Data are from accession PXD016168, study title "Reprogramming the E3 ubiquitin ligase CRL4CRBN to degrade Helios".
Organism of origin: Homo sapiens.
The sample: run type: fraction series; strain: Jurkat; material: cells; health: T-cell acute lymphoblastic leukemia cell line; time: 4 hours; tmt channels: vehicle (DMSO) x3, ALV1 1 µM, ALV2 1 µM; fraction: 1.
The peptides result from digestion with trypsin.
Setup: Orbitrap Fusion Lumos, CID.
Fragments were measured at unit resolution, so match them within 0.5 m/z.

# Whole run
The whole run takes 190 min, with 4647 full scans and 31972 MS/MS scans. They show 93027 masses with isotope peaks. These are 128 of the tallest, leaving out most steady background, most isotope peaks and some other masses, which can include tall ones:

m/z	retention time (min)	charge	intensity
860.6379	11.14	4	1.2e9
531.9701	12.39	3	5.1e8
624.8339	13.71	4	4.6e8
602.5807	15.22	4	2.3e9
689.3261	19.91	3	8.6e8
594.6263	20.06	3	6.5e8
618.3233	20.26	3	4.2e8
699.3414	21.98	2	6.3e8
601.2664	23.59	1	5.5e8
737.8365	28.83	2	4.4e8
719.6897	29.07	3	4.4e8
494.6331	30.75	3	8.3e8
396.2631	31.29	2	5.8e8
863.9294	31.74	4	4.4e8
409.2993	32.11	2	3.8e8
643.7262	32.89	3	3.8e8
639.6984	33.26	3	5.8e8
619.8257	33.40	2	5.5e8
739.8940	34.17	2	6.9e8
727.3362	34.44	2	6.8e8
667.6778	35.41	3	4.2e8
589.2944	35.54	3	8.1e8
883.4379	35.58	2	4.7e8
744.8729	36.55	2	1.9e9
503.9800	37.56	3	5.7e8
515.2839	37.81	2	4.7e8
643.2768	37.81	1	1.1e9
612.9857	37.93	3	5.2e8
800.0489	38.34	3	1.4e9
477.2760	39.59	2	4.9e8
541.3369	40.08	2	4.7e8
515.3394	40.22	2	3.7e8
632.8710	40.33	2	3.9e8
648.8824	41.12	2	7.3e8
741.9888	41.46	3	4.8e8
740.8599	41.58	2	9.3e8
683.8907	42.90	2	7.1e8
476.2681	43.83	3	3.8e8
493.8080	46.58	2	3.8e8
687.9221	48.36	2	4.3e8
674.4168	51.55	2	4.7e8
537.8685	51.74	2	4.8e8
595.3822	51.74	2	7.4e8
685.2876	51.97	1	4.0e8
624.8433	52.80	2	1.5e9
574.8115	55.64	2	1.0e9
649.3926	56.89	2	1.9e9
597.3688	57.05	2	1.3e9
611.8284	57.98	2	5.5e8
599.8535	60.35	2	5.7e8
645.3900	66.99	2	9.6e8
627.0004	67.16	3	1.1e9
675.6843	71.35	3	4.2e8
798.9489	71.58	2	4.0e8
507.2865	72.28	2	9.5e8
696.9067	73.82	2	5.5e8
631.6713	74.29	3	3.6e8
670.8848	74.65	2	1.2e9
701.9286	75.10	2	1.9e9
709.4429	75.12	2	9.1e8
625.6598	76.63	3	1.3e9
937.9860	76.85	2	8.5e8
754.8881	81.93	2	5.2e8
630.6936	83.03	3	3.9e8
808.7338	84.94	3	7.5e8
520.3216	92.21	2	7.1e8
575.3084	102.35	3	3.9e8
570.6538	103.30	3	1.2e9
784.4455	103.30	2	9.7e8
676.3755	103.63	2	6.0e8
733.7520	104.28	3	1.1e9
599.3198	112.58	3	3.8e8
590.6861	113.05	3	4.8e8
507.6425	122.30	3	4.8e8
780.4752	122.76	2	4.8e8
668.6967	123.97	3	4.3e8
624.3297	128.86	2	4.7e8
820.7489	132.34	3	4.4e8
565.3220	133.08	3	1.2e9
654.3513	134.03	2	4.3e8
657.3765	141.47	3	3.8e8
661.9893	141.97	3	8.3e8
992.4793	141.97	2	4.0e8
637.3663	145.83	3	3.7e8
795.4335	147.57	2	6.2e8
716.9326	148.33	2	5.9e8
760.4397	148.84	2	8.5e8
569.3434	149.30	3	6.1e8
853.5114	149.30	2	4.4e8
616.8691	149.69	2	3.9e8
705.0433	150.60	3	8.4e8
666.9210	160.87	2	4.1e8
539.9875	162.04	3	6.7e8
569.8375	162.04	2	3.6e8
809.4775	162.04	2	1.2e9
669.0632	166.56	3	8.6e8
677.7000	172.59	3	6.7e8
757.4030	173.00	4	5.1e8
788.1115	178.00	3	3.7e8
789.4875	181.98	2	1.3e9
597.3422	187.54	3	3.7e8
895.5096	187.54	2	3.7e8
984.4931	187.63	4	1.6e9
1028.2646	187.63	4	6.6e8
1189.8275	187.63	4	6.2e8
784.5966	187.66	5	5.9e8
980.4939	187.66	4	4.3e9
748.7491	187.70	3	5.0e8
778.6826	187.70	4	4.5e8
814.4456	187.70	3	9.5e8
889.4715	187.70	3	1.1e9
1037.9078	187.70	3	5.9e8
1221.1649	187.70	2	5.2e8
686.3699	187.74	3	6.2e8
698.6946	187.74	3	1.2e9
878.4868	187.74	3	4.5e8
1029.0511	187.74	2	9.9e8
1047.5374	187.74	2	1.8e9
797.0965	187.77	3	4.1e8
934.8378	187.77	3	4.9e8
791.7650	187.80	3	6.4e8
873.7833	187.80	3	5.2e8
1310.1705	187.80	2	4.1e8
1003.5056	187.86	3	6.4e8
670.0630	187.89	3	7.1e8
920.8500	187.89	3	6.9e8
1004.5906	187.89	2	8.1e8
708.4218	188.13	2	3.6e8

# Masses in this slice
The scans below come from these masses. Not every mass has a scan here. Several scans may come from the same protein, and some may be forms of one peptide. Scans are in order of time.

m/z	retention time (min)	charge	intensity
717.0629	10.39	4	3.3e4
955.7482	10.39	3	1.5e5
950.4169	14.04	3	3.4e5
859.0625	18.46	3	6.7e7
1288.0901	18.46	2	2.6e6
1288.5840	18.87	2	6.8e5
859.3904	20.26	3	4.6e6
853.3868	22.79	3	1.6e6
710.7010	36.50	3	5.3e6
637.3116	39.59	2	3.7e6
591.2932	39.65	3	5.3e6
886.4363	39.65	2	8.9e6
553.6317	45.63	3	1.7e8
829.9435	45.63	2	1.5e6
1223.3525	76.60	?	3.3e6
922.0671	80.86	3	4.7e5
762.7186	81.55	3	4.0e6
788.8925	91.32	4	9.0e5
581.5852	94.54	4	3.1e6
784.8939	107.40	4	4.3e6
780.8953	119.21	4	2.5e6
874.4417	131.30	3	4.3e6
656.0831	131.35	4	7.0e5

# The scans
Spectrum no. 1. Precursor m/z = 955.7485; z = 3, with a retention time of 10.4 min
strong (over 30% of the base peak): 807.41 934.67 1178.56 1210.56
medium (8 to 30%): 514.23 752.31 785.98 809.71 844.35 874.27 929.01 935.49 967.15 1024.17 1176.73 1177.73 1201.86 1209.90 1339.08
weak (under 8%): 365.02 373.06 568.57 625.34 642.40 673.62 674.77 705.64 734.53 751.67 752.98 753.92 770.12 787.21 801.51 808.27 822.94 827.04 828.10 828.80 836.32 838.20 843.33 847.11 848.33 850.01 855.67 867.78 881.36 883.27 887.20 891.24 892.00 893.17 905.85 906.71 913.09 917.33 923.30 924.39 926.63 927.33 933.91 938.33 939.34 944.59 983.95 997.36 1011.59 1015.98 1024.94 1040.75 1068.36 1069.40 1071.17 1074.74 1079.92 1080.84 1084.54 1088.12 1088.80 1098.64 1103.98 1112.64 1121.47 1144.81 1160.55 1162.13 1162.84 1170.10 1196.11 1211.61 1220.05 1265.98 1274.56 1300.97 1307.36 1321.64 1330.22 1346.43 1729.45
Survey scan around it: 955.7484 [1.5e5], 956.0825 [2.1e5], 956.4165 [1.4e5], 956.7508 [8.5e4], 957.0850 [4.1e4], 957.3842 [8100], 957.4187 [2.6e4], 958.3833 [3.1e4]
Fragment ions: 514.23 y5; 642.40 y6; 836.32 y8; 752.31 y15 2+; 809.71 y16 2+; 874.27 y17 2+; 967.15 y19 2+; 1024.17 y20 2+; 1088.12 y21 2+; 1209.90 y23 2+; 807.41 y23 3+; 1339.08 y25 2+; 1112.64 b20 2+; 1176.73 b21 2+; 1201.86 y23-NH3 2+
Matches:
- [Acetyl]-M[Oxidation]EQPM[Oxidation]QNGEEDRPLGGGEGHQPAGNR	firm
Protein: Protein BEX3 (BEX3, Q00994)

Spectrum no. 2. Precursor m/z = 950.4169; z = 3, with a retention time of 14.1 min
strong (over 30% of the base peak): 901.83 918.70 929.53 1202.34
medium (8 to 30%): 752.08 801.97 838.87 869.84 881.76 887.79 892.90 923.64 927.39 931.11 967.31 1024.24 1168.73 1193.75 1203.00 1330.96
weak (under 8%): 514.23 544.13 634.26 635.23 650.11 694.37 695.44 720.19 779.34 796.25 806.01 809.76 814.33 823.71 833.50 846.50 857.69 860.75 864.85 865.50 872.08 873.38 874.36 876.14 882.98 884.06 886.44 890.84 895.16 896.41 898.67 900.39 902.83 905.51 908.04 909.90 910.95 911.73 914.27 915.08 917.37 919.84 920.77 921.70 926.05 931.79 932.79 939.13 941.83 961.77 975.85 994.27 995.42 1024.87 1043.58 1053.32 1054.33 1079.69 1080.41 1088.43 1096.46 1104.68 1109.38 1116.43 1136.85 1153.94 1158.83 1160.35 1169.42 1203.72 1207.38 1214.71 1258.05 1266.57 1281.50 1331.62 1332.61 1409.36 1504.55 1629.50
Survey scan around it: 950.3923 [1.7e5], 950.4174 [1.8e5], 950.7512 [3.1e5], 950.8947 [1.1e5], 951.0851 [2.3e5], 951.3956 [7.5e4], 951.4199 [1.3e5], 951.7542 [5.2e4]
Compared with scan 1, this peptide measures about 15.99 Da lighter. Shared peaks include that scan's y5, y15 2+, y19 2+ and y20 2+. Moved by the same mass, divided by the ion's charge: that scan's b20 2+ to 1104.68, b21 2+ to 1168.73, y23 2+ to 1202.34, y23 3+ to 801.97, y25 2+ to 1330.96.
Fragment ions: 514.23 y5; 752.08 y15 2+; 967.31 y19 2+; 1024.24 y20 2+; 1202.34 y23 2+; 801.97 y23 3+; 1330.96 y25 2+; 887.79 y25 3+; 917.37 b7; 1104.68 b20 2+; 1168.73 b21 2+; 929.53 y18-H2O 2+; 900.39 b7-NH3; 881.76 y25-H2O 3+ or y25-NH3 3+
Matches:
- [Acetyl]-M[Oxidation]EQPMQNGEEDRPLGGGEGHQPAGNR	firm
Protein: Protein BEX3 (BEX3, Q00994)

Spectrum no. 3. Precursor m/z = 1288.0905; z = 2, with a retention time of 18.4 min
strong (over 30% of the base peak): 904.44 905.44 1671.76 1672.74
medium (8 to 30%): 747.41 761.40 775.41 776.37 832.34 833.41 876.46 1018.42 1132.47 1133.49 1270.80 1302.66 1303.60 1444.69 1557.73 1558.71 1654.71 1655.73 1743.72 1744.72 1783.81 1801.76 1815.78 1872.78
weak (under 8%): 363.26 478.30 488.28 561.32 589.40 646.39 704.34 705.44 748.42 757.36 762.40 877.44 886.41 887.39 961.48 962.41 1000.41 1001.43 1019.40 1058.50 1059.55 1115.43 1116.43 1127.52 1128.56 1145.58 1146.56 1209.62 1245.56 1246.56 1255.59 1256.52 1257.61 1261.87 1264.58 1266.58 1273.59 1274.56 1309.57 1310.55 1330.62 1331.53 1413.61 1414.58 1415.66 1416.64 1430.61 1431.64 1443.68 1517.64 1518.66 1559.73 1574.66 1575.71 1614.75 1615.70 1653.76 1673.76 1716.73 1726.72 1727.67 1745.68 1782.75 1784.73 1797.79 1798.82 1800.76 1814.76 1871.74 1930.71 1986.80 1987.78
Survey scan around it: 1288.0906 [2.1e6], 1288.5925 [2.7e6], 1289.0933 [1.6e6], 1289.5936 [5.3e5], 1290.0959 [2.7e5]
Fragment ions: 363.26 y3; 478.30 y4; 704.34 y6; 761.40 y7; 832.34 y8; 961.48 y9; 1018.42 y10; 1132.47 y11; 1302.66 y13; 1430.61 y14; 1517.64 y15; 1574.66 y16; 1671.76 y17; 1800.76 y18; 1986.80 y20; 488.28 b4; 589.40 b5; 646.39 b6; 775.41 b7; 904.44 b8; 1058.50 b10; 1145.58 b11; 1273.59 b12; 1330.62 b13; 1443.68 b14; 1557.73 b15; 1614.75 b16; 1743.72 b17; 1814.76 b18; 1871.74 b19; 1000.41 y10-H2O; 1115.43 y11-NH3; 1413.61 y14-NH3; 1653.76 y17-H2O; 1654.71 y17-NH3; 1782.75 y18-H2O; 1783.81 y18-NH3; 757.36 b7-H2O; 886.41 b8-H2O; 1127.52 b11-H2O; 1255.59 b12-H2O; 1726.72 b17-NH3; 1797.79 b18-NH3; 561.32 a5; 747.41 a7; 876.46 a8; 705.44 y6 M+1; 762.40 y7 M+1; 776.37 b7 M+1; 833.41 y8 M+1; 905.44 b8 M+1; 962.41 y9 M+1; 1019.40 y10 M+1; 1116.43 y11-NH3 M+1; 1128.56 b11-H2O M+1; 1146.56 b11 M+1; 1274.56 b12 M+1; 1431.64 y14 M+1; 1655.73 y17-NH3 M+1; 1727.67 b17-NH3 M+1; 1784.73 y18-NH3 M+1; 1798.82 b18-NH3 M+1
Matches:
- [TMT6plex]-SGGGTGEEPGSQGLNGEAGPEDSTR	firm
Protein: Protein phosphatase 1G (PPM1G, O15355)

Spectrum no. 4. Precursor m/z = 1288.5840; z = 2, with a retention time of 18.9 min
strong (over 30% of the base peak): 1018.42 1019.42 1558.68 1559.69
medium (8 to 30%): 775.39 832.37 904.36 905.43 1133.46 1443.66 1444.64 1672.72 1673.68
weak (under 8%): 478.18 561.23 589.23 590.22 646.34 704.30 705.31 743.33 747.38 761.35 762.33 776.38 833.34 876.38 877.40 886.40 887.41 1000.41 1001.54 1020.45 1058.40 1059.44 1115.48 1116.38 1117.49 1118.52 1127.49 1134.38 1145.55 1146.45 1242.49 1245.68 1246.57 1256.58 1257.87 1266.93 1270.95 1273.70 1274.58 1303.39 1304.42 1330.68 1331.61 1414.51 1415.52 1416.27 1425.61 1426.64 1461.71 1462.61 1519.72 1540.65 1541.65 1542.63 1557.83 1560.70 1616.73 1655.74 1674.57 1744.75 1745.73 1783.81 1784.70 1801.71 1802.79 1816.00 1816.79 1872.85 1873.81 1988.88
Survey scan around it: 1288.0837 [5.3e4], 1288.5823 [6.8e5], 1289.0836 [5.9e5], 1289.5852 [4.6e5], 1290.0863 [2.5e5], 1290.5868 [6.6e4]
Compared with scan 3, this peptide measures about 0.99 Da heavier. The peaks in common include scan 3's b7, b8, b14, y4, y6, y7, y8 and y10.
Fragment ions: 478.18 y4; 704.30 y6; 761.35 y7; 832.37 y8; 1018.42 y10; 1133.46 y11; 1246.57 y12; 1672.72 y17; 775.39 b7; 904.36 b8; 1443.66 b14; 1558.68 b15; 1744.75 b17; 1816.00 b18; 1872.85 b19; 1000.41 y10-H2O; 1116.38 y11-NH3; 1655.74 y17-NH3; 1784.70 y18-NH3; 886.40 b8-H2O; 1256.58 b12-NH3; 1540.65 b15-H2O; 1541.65 b15-NH3; 747.38 a7; 876.38 a8; 776.38 b7 M+1; 833.34 y8 M+1; 887.41 b8-H2O M+1; 905.43 b8 M+1; 1019.42 y10 M+1; 1134.38 y11 M+1; 1542.63 b15-NH3 M+1
Matches:
- [TMT6plex]-SGGGTGEEPGSQGLN[Deamidated]GEAGPEDSTR	firm
Protein: Protein phosphatase 1G (PPM1G, O15355)

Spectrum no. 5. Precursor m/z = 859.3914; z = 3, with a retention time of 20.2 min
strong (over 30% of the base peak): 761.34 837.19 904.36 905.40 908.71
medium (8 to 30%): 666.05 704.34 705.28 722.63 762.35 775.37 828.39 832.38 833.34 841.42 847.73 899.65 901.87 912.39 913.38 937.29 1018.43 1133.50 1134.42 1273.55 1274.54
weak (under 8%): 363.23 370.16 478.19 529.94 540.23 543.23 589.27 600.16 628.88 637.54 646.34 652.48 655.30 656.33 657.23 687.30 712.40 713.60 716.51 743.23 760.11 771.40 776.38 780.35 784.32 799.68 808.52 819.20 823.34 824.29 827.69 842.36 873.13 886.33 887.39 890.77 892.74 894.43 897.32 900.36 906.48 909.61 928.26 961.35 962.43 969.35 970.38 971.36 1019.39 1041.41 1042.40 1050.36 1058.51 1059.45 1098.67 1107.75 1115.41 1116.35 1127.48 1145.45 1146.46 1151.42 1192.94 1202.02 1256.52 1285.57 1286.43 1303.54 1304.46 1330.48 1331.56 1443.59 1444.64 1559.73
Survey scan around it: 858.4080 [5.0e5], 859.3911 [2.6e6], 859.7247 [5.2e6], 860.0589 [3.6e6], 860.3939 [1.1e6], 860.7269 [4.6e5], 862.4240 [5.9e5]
The same neutral mass as scan 4, in a different charge state. Shared peaks include scan 4's b8, b14, y4, y6, y7, y8, y10 and y11.
Fragment ions: 363.23 y3; 478.19 y4; 704.34 y6; 761.34 y7; 832.38 y8; 961.35 y9; 1018.43 y10; 1133.50 y11; 1303.54 y13; 652.48 y13 2+; 716.51 y14 2+; 837.19 y17 2+; 901.87 y18 2+; 646.34 b6; 775.37 b7; 904.36 b8; 1058.51 b10; 1145.45 b11; 1273.55 b12; 666.05 b13 2+; 1443.59 b14; 722.63 b14 2+; 808.52 b16 2+; 908.71 b18 2+; 937.29 b19 2+; 687.30 y6-NH3; 1127.48 b11-H2O; 899.65 b18-H2O 2+; 705.28 y6 M+1; 762.35 y7 M+1; 776.38 b7 M+1; 833.34 y8 M+1; 905.40 b8 M+1; 962.43 y9 M+1; 1019.39 y10 M+1; 1059.45 b10 M+1; 1134.42 y11 M+1; 1146.46 b11 M+1; 1304.46 y13 M+1; 1444.64 b14 M+1
Matches:
- [TMT6plex]-SGGGTGEEPGSQGLN[Deamidated]GEAGPEDSTR	firm
Protein: Protein phosphatase 1G (PPM1G, O15355)

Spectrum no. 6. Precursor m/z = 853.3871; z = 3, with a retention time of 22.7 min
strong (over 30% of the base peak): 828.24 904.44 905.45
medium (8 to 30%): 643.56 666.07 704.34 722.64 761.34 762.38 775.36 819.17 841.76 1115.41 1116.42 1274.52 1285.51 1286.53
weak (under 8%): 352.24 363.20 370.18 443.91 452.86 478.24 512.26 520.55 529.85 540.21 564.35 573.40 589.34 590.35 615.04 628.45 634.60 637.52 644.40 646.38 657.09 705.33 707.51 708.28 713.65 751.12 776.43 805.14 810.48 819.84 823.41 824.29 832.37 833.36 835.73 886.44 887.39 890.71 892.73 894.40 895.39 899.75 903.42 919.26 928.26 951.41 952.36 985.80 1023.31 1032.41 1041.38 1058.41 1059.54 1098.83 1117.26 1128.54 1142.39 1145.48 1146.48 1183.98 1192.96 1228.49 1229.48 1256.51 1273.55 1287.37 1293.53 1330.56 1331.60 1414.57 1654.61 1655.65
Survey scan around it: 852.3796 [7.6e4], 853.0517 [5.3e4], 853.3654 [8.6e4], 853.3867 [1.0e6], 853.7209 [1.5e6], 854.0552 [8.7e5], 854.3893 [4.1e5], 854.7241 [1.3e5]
Relative to scan 3, the neutral mass is about 17.03 Da lighter. Recurring here: scan 3's b11, b12, b13, y3, y4, y6, y7 and y8. Shifted by that mass: scan 3's y11 to 1115.41, y13 to 1285.51.
Fragment ions: 363.20 y3; 478.24 y4; 704.34 y6; 761.34 y7; 832.37 y8; 1115.41 y11; 1228.49 y12; 1285.51 y13; 643.56 y13 2+; 707.51 y14 2+; 828.24 y17 2+; 589.34 b5; 775.36 b7; 904.44 b8; 1058.41 b10; 1145.48 b11; 1273.55 b12; 637.52 b12 2+; 1330.56 b13; 666.07 b13 2+; 722.64 b14 2+; 886.44 b8-H2O; 819.17 y17-H2O 2+ or y17-NH3 2+; 590.35 b5 M+1; 705.33 y6 M+1; 762.38 y7 M+1; 776.43 b7 M+1; 833.36 y8 M+1; 887.39 b8-H2O M+1; 905.45 b8 M+1; 1059.54 b10 M+1; 1116.42 y11 M+1; 1146.48 b11 M+1
Matches:
- [TMT6plex]-SGGGTGEEPGSQGLN[Ammonia-loss]GEAGPEDSTR	fair
Protein: Protein phosphatase 1G (PPM1G, O15355), if the peptide is right

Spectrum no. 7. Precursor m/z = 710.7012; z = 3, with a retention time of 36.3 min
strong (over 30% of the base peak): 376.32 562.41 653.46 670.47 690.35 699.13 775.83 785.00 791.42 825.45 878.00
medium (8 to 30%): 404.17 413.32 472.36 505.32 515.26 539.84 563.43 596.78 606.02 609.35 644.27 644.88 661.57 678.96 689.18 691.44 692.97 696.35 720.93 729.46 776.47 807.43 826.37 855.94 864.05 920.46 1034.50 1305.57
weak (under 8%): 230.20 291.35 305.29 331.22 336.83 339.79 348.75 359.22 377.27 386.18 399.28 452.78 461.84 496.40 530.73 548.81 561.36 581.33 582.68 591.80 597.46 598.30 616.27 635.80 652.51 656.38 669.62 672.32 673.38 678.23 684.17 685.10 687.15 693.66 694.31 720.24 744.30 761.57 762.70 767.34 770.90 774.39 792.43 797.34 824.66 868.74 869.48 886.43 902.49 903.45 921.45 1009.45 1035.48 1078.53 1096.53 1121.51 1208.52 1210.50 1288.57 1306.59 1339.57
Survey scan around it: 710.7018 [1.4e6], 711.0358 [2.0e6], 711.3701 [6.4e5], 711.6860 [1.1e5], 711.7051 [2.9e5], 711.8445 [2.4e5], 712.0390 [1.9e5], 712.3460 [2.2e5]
Fragment ions: 376.32 y1; 562.41 y2; 690.35 y3; 791.42 y4; 920.46 y5; 1034.50 y6; 1121.51 y7; 561.36 y7 2+; 1208.52 y8; 1305.57 y9; 653.46 y9 2+; 886.43 y13 2+; 472.36 b2; 609.35 b3; 696.35 b4; 825.45 b5; 413.32 b5 2+; 1009.45 b7; 505.32 b7 2+; 1096.53 b8; 548.81 b8 2+; 1210.50 b9; 606.02 b9 2+; 1339.57 b10; 670.47 b10 2+; 720.93 b11 2+; 785.00 b12 2+; 878.00 b13 2+; 673.38 y3-NH3; 774.39 y4-NH3; 902.49 y5-H2O; 644.27 y9-H2O 2+; 807.43 b5-H2O; 1078.53 b8-H2O; 539.84 b8-H2O 2+; 661.57 b10-H2O 2+; 775.83 b12-H2O 2+; 331.22 a1; 581.33 a3; 377.27 y1 M+1; 563.43 y2 M+1; 691.44 y3 M+1; 792.43 y4 M+1; 826.37 b5 M+1; 921.45 y5 M+1; 1035.48 y6 M+1; 1306.59 y9 M+1
Matches:
- [TMT6plex]-ELHSEPSSNETQWK[TMT6plex]	firm
Protein: Protein FAM204A (FAM204A, Q9H8W3)

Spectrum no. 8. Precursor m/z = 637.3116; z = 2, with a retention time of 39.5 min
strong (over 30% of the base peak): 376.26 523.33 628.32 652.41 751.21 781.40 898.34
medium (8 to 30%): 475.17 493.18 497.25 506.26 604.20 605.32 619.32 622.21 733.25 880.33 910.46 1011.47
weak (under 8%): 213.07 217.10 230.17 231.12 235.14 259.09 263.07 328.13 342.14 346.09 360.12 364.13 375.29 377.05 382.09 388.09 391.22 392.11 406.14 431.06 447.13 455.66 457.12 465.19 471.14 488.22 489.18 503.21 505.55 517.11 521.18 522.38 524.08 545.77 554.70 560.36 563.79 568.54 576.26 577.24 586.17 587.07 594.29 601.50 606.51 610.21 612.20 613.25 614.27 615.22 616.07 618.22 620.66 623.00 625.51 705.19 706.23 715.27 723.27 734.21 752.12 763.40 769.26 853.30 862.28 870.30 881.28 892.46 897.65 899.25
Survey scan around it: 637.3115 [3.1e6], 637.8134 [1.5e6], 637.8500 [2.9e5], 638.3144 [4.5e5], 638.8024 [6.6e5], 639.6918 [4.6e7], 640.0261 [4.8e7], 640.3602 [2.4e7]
Fragment ions: 376.26 y1; 523.33 y2; 652.41 y3; 781.40 y4; 910.46 y5; 1011.47 y6; 563.79 y7 2+; 263.07 b2; 364.13 b3; 493.18 b4; 622.21 b5; 751.21 b6; 898.34 b7; 763.40 y4-H2O; 497.25 y6-H2O 2+; 346.09 b3-H2O; 475.17 b4-H2O; 604.20 b5-H2O; 733.25 b6-H2O; 880.33 b7-H2O; 465.19 a4; 594.29 a5; 723.27 a6; 870.30 a7; 506.26 y2-NH3 or y6 2+; 628.32 p-H2O 2+; 734.21 b6-H2O M+1; 752.12 b6 M+1; 881.28 b7-H2O M+1; 899.25 b7 M+1
Matches:
- FDTEEEFK[TMT6plex]	firm
Protein: Arginine--tRNA ligase, cytoplasmic (RARS1, P54136)

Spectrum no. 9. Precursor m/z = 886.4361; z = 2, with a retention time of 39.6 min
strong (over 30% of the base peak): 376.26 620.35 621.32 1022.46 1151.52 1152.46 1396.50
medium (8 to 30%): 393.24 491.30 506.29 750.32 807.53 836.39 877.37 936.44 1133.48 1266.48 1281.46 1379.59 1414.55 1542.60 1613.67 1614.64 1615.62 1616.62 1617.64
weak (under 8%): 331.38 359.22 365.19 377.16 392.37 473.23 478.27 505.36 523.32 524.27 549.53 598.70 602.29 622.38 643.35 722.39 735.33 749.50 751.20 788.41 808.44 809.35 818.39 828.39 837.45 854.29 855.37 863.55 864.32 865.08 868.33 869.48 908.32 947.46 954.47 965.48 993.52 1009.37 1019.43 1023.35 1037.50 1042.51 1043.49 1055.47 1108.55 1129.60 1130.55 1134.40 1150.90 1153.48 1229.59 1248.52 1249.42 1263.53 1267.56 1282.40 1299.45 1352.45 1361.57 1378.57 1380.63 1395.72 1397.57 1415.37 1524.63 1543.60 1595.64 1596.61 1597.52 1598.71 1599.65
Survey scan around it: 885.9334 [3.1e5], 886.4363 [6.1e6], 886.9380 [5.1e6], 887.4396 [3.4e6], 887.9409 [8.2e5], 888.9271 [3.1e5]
Fragment ions: 376.26 y1; 491.30 y2; 620.35 y3; 735.33 y4; 836.39 y5; 965.48 y6; 1022.46 y7; 1151.52 y8; 1266.48 y9; 1379.59 y10; 393.24 b1; 506.29 b2; 621.32 b3; 750.32 b4; 807.53 b5; 936.44 b6; 1037.50 b7; 1281.46 b9; 1396.50 b10; 602.29 y3-H2O; 1133.48 y8-H2O; 1248.52 y9-H2O; 1378.57 b10-H2O; 365.19 a1; 478.27 a2; 722.39 a4; 877.37 p-H2O 2+; 377.16 y1 M+1; 622.38 b3 M+1; 751.20 b4 M+1; 808.44 b5 M+1; 837.45 y5 M+1; 1023.35 y7 M+1; 1267.56 y9 M+1; 1282.40 b9 M+1; 1380.63 y10 M+1; 1397.57 b10 M+1
Matches:
- [TMT6plex]-YLDEGETDEDK[TMT6plex]	firm
Protein: N(6)-adenosine-methyltransferase non-catalytic subunit METTL14 (METTL14, Q9HCE5)

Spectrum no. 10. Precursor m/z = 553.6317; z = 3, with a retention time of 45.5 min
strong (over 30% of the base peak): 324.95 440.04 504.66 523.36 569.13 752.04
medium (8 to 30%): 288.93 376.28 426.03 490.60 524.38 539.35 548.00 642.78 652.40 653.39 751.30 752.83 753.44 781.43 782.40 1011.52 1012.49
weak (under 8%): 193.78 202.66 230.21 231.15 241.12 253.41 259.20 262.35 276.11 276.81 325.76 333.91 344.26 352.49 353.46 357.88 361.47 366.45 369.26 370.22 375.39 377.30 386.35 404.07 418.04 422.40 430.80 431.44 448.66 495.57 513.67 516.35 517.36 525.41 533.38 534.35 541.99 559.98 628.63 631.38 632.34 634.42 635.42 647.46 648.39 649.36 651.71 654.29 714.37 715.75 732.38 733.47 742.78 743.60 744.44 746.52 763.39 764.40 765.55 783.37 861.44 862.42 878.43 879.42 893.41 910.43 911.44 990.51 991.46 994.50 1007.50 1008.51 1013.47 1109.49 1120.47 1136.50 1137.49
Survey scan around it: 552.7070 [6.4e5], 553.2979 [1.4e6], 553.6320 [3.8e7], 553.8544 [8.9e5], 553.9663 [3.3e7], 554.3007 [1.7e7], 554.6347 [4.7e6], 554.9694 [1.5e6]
Relative to scan 8, this peptide measures about 385.26 Da heavier. Shared peaks include scan 8's y1, y2, y3, y4 and y6. Shifted by that mass: that scan's b2 to 648.39 (b3 here).
Fragment ions: 376.28 y1; 523.36 y2; 652.40 y3; 781.43 y4; 1011.52 y6; 386.35 b1; 193.78 b1 2+; 533.38 b2; 648.39 b3; 324.95 b3 2+; 375.39 b4 2+; 440.04 b5 2+; 504.66 b6 2+; 569.13 b7 2+; 642.78 b8 2+; 634.42 y3-H2O; 763.39 y4-H2O; 1109.49 y7-NH3; 631.38 b3-NH3; 732.38 b4-NH3; 861.44 b5-NH3; 548.00 p-H2O 3+; 377.30 y1 M+1; 534.35 b2 M+1
Matches:
- [TMT6plex]-RFDTEEEFK[TMT6plex]	firm
Protein: Arginine--tRNA ligase, cytoplasmic (RARS1, P54136)

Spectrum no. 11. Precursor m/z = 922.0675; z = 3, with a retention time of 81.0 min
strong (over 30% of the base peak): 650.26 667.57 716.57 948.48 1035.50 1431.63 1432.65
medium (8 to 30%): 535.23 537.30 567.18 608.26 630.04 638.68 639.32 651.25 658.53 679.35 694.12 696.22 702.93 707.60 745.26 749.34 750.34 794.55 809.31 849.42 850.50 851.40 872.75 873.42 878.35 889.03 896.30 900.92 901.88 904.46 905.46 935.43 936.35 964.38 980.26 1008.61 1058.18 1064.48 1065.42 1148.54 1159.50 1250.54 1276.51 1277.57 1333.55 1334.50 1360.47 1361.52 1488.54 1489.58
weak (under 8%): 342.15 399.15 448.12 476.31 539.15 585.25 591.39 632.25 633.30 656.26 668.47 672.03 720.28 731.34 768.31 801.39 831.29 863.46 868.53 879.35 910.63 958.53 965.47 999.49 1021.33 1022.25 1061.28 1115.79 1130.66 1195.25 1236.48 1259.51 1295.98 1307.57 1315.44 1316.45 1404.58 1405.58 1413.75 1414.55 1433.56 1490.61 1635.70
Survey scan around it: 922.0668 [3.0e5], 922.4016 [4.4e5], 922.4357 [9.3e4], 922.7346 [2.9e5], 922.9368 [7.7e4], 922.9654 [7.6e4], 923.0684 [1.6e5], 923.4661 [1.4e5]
Fragment ions: 448.12 y3; 535.23 y4; 650.26 y5; 749.34 y6; 878.35 y7; 935.43 y8; 1064.48 y9; 1276.51 y11; 1333.55 y12; 667.57 y12 2+; 1404.58 y13; 702.93 y13 2+; 872.75 y17 2+; 900.92 y18 2+; 958.53 y19 2+; 476.31 b2; 591.39 b3; 720.28 b4; 849.42 b5; 964.38 b6; 1021.33 b7; 1360.47 b11; 1431.63 b12; 716.57 b12 2+; 1488.54 b13; 745.26 b13 2+; 1008.61 b18 2+; 1058.18 b19 2+; 632.25 y5-H2O; 633.30 y5-NH3; 731.34 y6-H2O; 1259.51 y11-NH3; 863.46 y17-H2O 2+; 831.29 b5-H2O; 1414.55 b12-NH3; 999.49 b18-H2O 2+; 651.25 y5 M+1; 750.34 y6 M+1; 850.50 b5 M+1; 879.35 y7 M+1; 936.35 y8 M+1; 965.47 b6 M+1; 1065.42 y9 M+1; 1334.50 y12 M+1; 1361.52 b11 M+1; 1405.58 y13 M+1
Matches:
- [TMT6plex]-FVDEEDGGD[Dehydrated]GQAGPDEGEVDSC[Carbamidomethyl]LR	fair
Protein: Actin-related protein 2/3 complex subunit 5 (ARPC5, O15511), if the peptide is right

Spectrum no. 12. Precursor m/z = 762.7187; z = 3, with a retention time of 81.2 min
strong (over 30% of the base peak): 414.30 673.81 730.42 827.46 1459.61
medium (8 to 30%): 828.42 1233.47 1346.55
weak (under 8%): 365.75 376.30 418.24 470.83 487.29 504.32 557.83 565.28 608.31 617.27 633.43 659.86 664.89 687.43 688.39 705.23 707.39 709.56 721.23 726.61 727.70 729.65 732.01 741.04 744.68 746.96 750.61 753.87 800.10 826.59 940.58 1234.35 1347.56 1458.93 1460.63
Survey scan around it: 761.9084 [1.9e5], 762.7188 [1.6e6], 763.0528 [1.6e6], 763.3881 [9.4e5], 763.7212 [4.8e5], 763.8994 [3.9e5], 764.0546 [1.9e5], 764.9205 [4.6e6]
Fragment ions: 376.30 y1; 504.32 y2; 730.42 y4; 365.75 y4 2+; 827.46 y5; 414.30 y5 2+; 940.58 y6; 470.83 y6 2+; 418.24 b2; 1233.47 b9; 617.27 b9 2+; 1346.55 b10; 673.81 b10 2+; 1459.61 b11; 664.89 b10-H2O 2+; 721.23 b11-H2O 2+; 828.42 y5 M+1; 1234.35 b9 M+1; 1347.56 b10 M+1; 1460.63 b11 M+1
Matches:
- [TMT6plex]-TSPDEDEDDLLPPEQK[TMT6plex]	firm
Protein: Transcription factor E2-alpha (TCF3, P15923)

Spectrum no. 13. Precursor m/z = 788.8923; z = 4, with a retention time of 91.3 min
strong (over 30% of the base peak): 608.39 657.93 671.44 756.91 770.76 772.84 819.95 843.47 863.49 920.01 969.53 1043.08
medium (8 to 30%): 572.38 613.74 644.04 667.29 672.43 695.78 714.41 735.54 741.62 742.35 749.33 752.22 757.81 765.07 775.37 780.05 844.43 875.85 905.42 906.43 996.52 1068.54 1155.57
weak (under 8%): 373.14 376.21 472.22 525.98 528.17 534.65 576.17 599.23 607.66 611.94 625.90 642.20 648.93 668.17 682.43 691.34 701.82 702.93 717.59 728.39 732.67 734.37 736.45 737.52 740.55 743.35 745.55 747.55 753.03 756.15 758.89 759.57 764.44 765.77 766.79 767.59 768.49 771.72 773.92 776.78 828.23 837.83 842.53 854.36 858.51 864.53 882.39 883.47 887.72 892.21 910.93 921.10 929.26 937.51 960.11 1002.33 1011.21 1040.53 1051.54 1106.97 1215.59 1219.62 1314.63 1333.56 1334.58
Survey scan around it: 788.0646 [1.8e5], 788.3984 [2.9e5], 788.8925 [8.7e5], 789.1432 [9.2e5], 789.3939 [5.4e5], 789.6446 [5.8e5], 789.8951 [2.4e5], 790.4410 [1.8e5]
Fragment ions: 528.17 y5; 642.20 y6; 1333.56 y13; 667.29 y13 2+; 819.95 y16 2+; 863.49 y17 2+; 920.01 y18 2+; 613.74 y18 3+; 969.53 y19 2+; 1043.08 y20 2+; 695.78 y20 3+; 1106.97 y21 2+; 1155.57 y22 2+; 770.76 y22 3+; 572.38 b4; 671.44 b5; 728.39 b6; 843.47 b7; 1068.54 b9; 1215.59 b10; 1314.63 b11; 657.93 b11 2+; 714.41 b12 2+; 875.85 b24 3+; 996.52 b28 3+; 775.37 y15-H2O 2+; 672.43 b5 M+1; 844.43 b7 M+1; 1334.58 y13 M+1
Matches:
- [TMT6plex]-VSGVVGDPQM[Oxidation]VLSAPHPGLSEAHNPAGHM[Oxidation]	good
Protein: Transcription factor E2-alpha (TCF3, P15923)

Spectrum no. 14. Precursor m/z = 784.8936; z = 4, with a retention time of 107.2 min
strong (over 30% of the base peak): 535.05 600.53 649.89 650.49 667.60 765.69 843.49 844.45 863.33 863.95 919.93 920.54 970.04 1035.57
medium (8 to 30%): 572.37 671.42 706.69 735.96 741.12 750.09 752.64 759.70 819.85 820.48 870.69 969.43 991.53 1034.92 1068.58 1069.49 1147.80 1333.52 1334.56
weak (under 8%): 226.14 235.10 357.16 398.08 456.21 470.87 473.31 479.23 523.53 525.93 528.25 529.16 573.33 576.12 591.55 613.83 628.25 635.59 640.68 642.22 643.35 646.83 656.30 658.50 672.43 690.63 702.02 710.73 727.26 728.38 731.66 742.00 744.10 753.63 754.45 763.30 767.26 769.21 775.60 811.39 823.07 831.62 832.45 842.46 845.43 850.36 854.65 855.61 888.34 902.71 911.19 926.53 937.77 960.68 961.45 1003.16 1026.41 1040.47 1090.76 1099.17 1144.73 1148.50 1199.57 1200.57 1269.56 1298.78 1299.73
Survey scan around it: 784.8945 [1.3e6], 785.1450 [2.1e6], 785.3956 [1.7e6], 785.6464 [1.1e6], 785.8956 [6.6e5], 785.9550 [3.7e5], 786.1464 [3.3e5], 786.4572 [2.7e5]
Compared with scan 13, this peptide measures about 15.99 Da lighter. The peaks in common include that scan's y5, y6, y13, y13 2+, y16 2+, y17 2+, y18 2+ and y19 2+. Shifted by that mass, divided by the ion's charge: scan 13's b10 to 1199.57, b11 to 1298.78, b11 2+ to 649.89, b12 2+ to 706.69, b24 3+ to 870.69.
Fragment ions: 528.25 y5; 642.22 y6; 850.36 y8; 1333.52 y13; 667.60 y13 2+; 735.96 y14 2+; 819.85 y16 2+; 863.33 y17 2+; 919.93 y18 2+; 969.43 y19 2+; 1034.92 y20 2+; 1099.17 y21 2+; 1147.80 y22 2+; 765.69 y22 3+; 473.31 b3; 572.37 b4; 671.42 b5; 728.38 b6; 843.49 b7; 1068.58 b9; 535.05 b9 2+; 1199.57 b10; 600.53 b10 2+; 1298.78 b11; 649.89 b11 2+; 706.69 b12 2+; 750.09 b13 2+; 870.69 b24 3+; 991.53 b28 3+; 759.70 y22-H2O 3+ or y22-NH3 3+; 573.33 b4 M+1; 643.35 y6 M+1; 672.43 b5 M+1; 844.45 b7 M+1; 1069.49 b9 M+1; 1200.57 b10 M+1; 1299.73 b11 M+1; 1334.56 y13 M+1
Matches:
- [TMT6plex]-VSGVVGDPQMVLSAPHPGLSEAHNPAGHM[Oxidation]	firm
Protein: Transcription factor E2-alpha (TCF3, P15923)

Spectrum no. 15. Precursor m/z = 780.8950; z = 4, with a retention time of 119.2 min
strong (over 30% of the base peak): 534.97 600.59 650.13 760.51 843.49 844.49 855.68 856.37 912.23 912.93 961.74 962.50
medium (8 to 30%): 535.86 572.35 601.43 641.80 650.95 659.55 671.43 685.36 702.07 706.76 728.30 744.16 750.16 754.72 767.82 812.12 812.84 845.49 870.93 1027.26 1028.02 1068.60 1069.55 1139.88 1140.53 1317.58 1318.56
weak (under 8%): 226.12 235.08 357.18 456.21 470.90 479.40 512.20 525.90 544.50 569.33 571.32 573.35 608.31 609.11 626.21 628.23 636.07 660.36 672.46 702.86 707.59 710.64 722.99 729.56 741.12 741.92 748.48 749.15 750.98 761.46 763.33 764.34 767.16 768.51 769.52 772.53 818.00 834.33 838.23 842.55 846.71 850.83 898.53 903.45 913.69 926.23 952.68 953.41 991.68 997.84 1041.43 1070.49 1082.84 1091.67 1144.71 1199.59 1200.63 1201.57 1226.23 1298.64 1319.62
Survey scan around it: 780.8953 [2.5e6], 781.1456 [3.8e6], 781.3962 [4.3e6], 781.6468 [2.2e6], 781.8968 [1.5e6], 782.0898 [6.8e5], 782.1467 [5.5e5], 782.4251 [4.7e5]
Relative to scan 14, the neutral mass is about 15.99 Da lighter. Shared peaks include that scan's b7, b9, b9 2+, b10, b10 2+, b11, b11 2+ and b13 2+. Shifted by that mass, divided by the ion's charge: scan 14's y5 to 512.20, y6 to 626.21, y8 to 834.33, y13 to 1317.58, y13 2+ to 659.55.
Fragment ions: 512.20 y5; 626.21 y6; 763.33 y7; 834.33 y8; 1317.58 y13; 659.55 y13 2+; 812.12 y16 2+; 855.68 y17 2+; 912.23 y18 2+; 961.74 y19 2+; 685.36 y20 3+; 1139.88 y22 2+; 760.51 y22 3+; 572.35 b4; 671.43 b5; 843.49 b7; 1068.60 b9; 534.97 b9 2+; 1199.59 b10; 600.59 b10 2+; 1298.64 b11; 650.13 b11 2+; 750.16 b13 2+; 728.30 b6 or y14 2+; 767.82 y15-NH3 2+ or y15-H2O 2+; 1027.26 y20 2+ or b19-H2O 2+; 573.35 b4 M+1; 672.46 b5 M+1; 844.49 b7 M+1
Matches:
- [TMT6plex]-VSGVVGDPQMVLSAPHPGLSEAHNPAGHM	firm
Protein: Transcription factor E2-alpha (TCF3, P15923)

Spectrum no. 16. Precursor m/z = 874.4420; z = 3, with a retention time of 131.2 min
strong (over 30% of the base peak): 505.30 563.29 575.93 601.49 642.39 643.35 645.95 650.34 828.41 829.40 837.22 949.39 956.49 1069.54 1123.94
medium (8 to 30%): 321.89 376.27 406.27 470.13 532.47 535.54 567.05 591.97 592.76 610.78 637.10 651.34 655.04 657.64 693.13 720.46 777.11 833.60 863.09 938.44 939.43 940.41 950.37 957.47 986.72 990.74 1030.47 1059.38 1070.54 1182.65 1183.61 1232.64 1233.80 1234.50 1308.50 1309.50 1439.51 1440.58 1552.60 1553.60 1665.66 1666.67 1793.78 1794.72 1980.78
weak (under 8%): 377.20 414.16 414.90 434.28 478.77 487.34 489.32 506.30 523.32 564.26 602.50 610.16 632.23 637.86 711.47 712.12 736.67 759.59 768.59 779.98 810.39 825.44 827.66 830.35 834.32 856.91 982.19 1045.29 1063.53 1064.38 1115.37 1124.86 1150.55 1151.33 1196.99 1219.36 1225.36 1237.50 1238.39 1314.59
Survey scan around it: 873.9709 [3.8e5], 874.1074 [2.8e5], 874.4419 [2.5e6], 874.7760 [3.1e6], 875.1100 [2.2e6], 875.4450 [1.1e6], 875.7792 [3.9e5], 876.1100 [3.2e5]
Fragment ions: 376.27 y1; 505.30 y2; 642.39 y3; 321.89 y3 2+; 828.41 y4; 414.90 y4 2+; 956.49 y5; 478.77 y5 2+; 1069.54 y6; 535.54 y6 2+; 1182.65 y7; 591.97 y7 2+; 693.13 y9 2+; 736.67 y10 2+; 779.98 y11 2+; 837.22 y12 2+; 986.72 y15 2+; 1030.47 y16 2+; 434.28 b2; 563.29 b3; 650.34 b4; 834.32 b6; 949.39 b7; 1063.53 b8; 532.47 b8 2+; 1150.55 b9; 575.93 b9 2+; 1237.50 b10; 1308.50 b11; 655.04 b11 2+; 1439.51 b12; 720.46 b12 2+; 1552.60 b13; 777.11 b13 2+; 1665.66 b14; 833.60 b14 2+; 1793.78 b15; 990.74 b16 2+; 1059.38 b17 2+; 1123.94 b18 2+; 487.34 y2-H2O; 810.39 y4-H2O; 939.43 y5-NH3; 632.23 b4-H2O; 610.16 b10-H2O 2+; 645.95 b11-H2O 2+; 711.47 b12-H2O 2+; 406.27 a2; 938.44 y14 2+ or y5-H2O; 377.20 y1 M+1; 506.30 y2 M+1; 564.26 b3 M+1; 643.35 y3 M+1; 651.34 b4 M+1; 829.40 y4 M+1; 940.41 y5-NH3 M+1; 950.37 b7 M+1; 957.47 y5 M+1; 1070.54 y6 M+1; 1183.61 y7 M+1; 1238.39 b10 M+1; 1309.50 b11 M+1
Matches:
- [TMT6plex]-GFESPSDNSSAMLLQWHEK[TMT6plex]	firm
Protein: Actin-related protein 2/3 complex subunit 5 (ARPC5, O15511)

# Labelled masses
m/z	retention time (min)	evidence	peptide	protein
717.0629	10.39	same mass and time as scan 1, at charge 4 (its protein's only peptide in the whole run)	[Acetyl]-M[Oxidation]EQPM[Oxidation]QNGEEDRPLGGGEGHQPAGNR	BEX3 (rests on one peptide)
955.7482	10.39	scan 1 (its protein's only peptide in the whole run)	[Acetyl]-M[Oxidation]EQPM[Oxidation]QNGEEDRPLGGGEGHQPAGNR	BEX3 (rests on one peptide)
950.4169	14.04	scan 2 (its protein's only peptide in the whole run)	[Acetyl]-M[Oxidation]EQPMQNGEEDRPLGGGEGHQPAGNR	BEX3 (rests on one peptide)
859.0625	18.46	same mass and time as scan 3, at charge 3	[TMT6plex]-SGGGTGEEPGSQGLNGEAGPEDSTR	PPM1G
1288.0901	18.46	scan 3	[TMT6plex]-SGGGTGEEPGSQGLNGEAGPEDSTR	PPM1G
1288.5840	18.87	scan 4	[TMT6plex]-SGGGTGEEPGSQGLN[Deamidated]GEAGPEDSTR	PPM1G
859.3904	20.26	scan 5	[TMT6plex]-SGGGTGEEPGSQGLN[Deamidated]GEAGPEDSTR	PPM1G
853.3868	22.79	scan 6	[TMT6plex]-SGGGTGEEPGSQGLN[Ammonia-loss]GEAGPEDSTR (uncertain)	PPM1G, if the peptide is right
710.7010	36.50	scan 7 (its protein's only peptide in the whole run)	[TMT6plex]-ELHSEPSSNETQWK[TMT6plex]	FAM204A (rests on one peptide)
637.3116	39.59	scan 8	FDTEEEFK[TMT6plex]	RARS1
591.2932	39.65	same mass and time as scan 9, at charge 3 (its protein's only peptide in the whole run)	[TMT6plex]-YLDEGETDEDK[TMT6plex]	METTL14 (rests on one peptide)
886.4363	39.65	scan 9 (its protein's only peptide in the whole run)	[TMT6plex]-YLDEGETDEDK[TMT6plex]	METTL14 (rests on one peptide)
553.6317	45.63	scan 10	[TMT6plex]-RFDTEEEFK[TMT6plex]	RARS1
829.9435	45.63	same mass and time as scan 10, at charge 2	[TMT6plex]-RFDTEEEFK[TMT6plex]	RARS1
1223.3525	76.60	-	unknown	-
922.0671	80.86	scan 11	[TMT6plex]-FVDEEDGGD[Dehydrated]GQAGPDEGEVDSC[Carbamidomethyl]LR (uncertain)	ARPC5, if the peptide is right
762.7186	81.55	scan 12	[TMT6plex]-TSPDEDEDDLLPPEQK[TMT6plex]	TCF3
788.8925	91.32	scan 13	[TMT6plex]-VSGVVGDPQM[Oxidation]VLSAPHPGLSEAHNPAGHM[Oxidation]	TCF3
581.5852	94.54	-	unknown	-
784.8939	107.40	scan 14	[TMT6plex]-VSGVVGDPQMVLSAPHPGLSEAHNPAGHM[Oxidation]	TCF3
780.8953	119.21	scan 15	[TMT6plex]-VSGVVGDPQMVLSAPHPGLSEAHNPAGHM	TCF3
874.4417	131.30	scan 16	[TMT6plex]-GFESPSDNSSAMLLQWHEK[TMT6plex]	ARPC5
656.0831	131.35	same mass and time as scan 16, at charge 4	[TMT6plex]-GFESPSDNSSAMLLQWHEK[TMT6plex]	ARPC5

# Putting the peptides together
- Scans 8 and 10: 2 peptides of Arginine--tRNA ligase, cytoplasmic (RARS1, P54136). These scans cover residues 279-287 of its 660 residues.
- Scans 12, 13, 14 and 15: 2 peptides of Transcription factor E2-alpha (TCF3, P15923). These scans cover residues 528-543 and 626-654 of its 654 residues.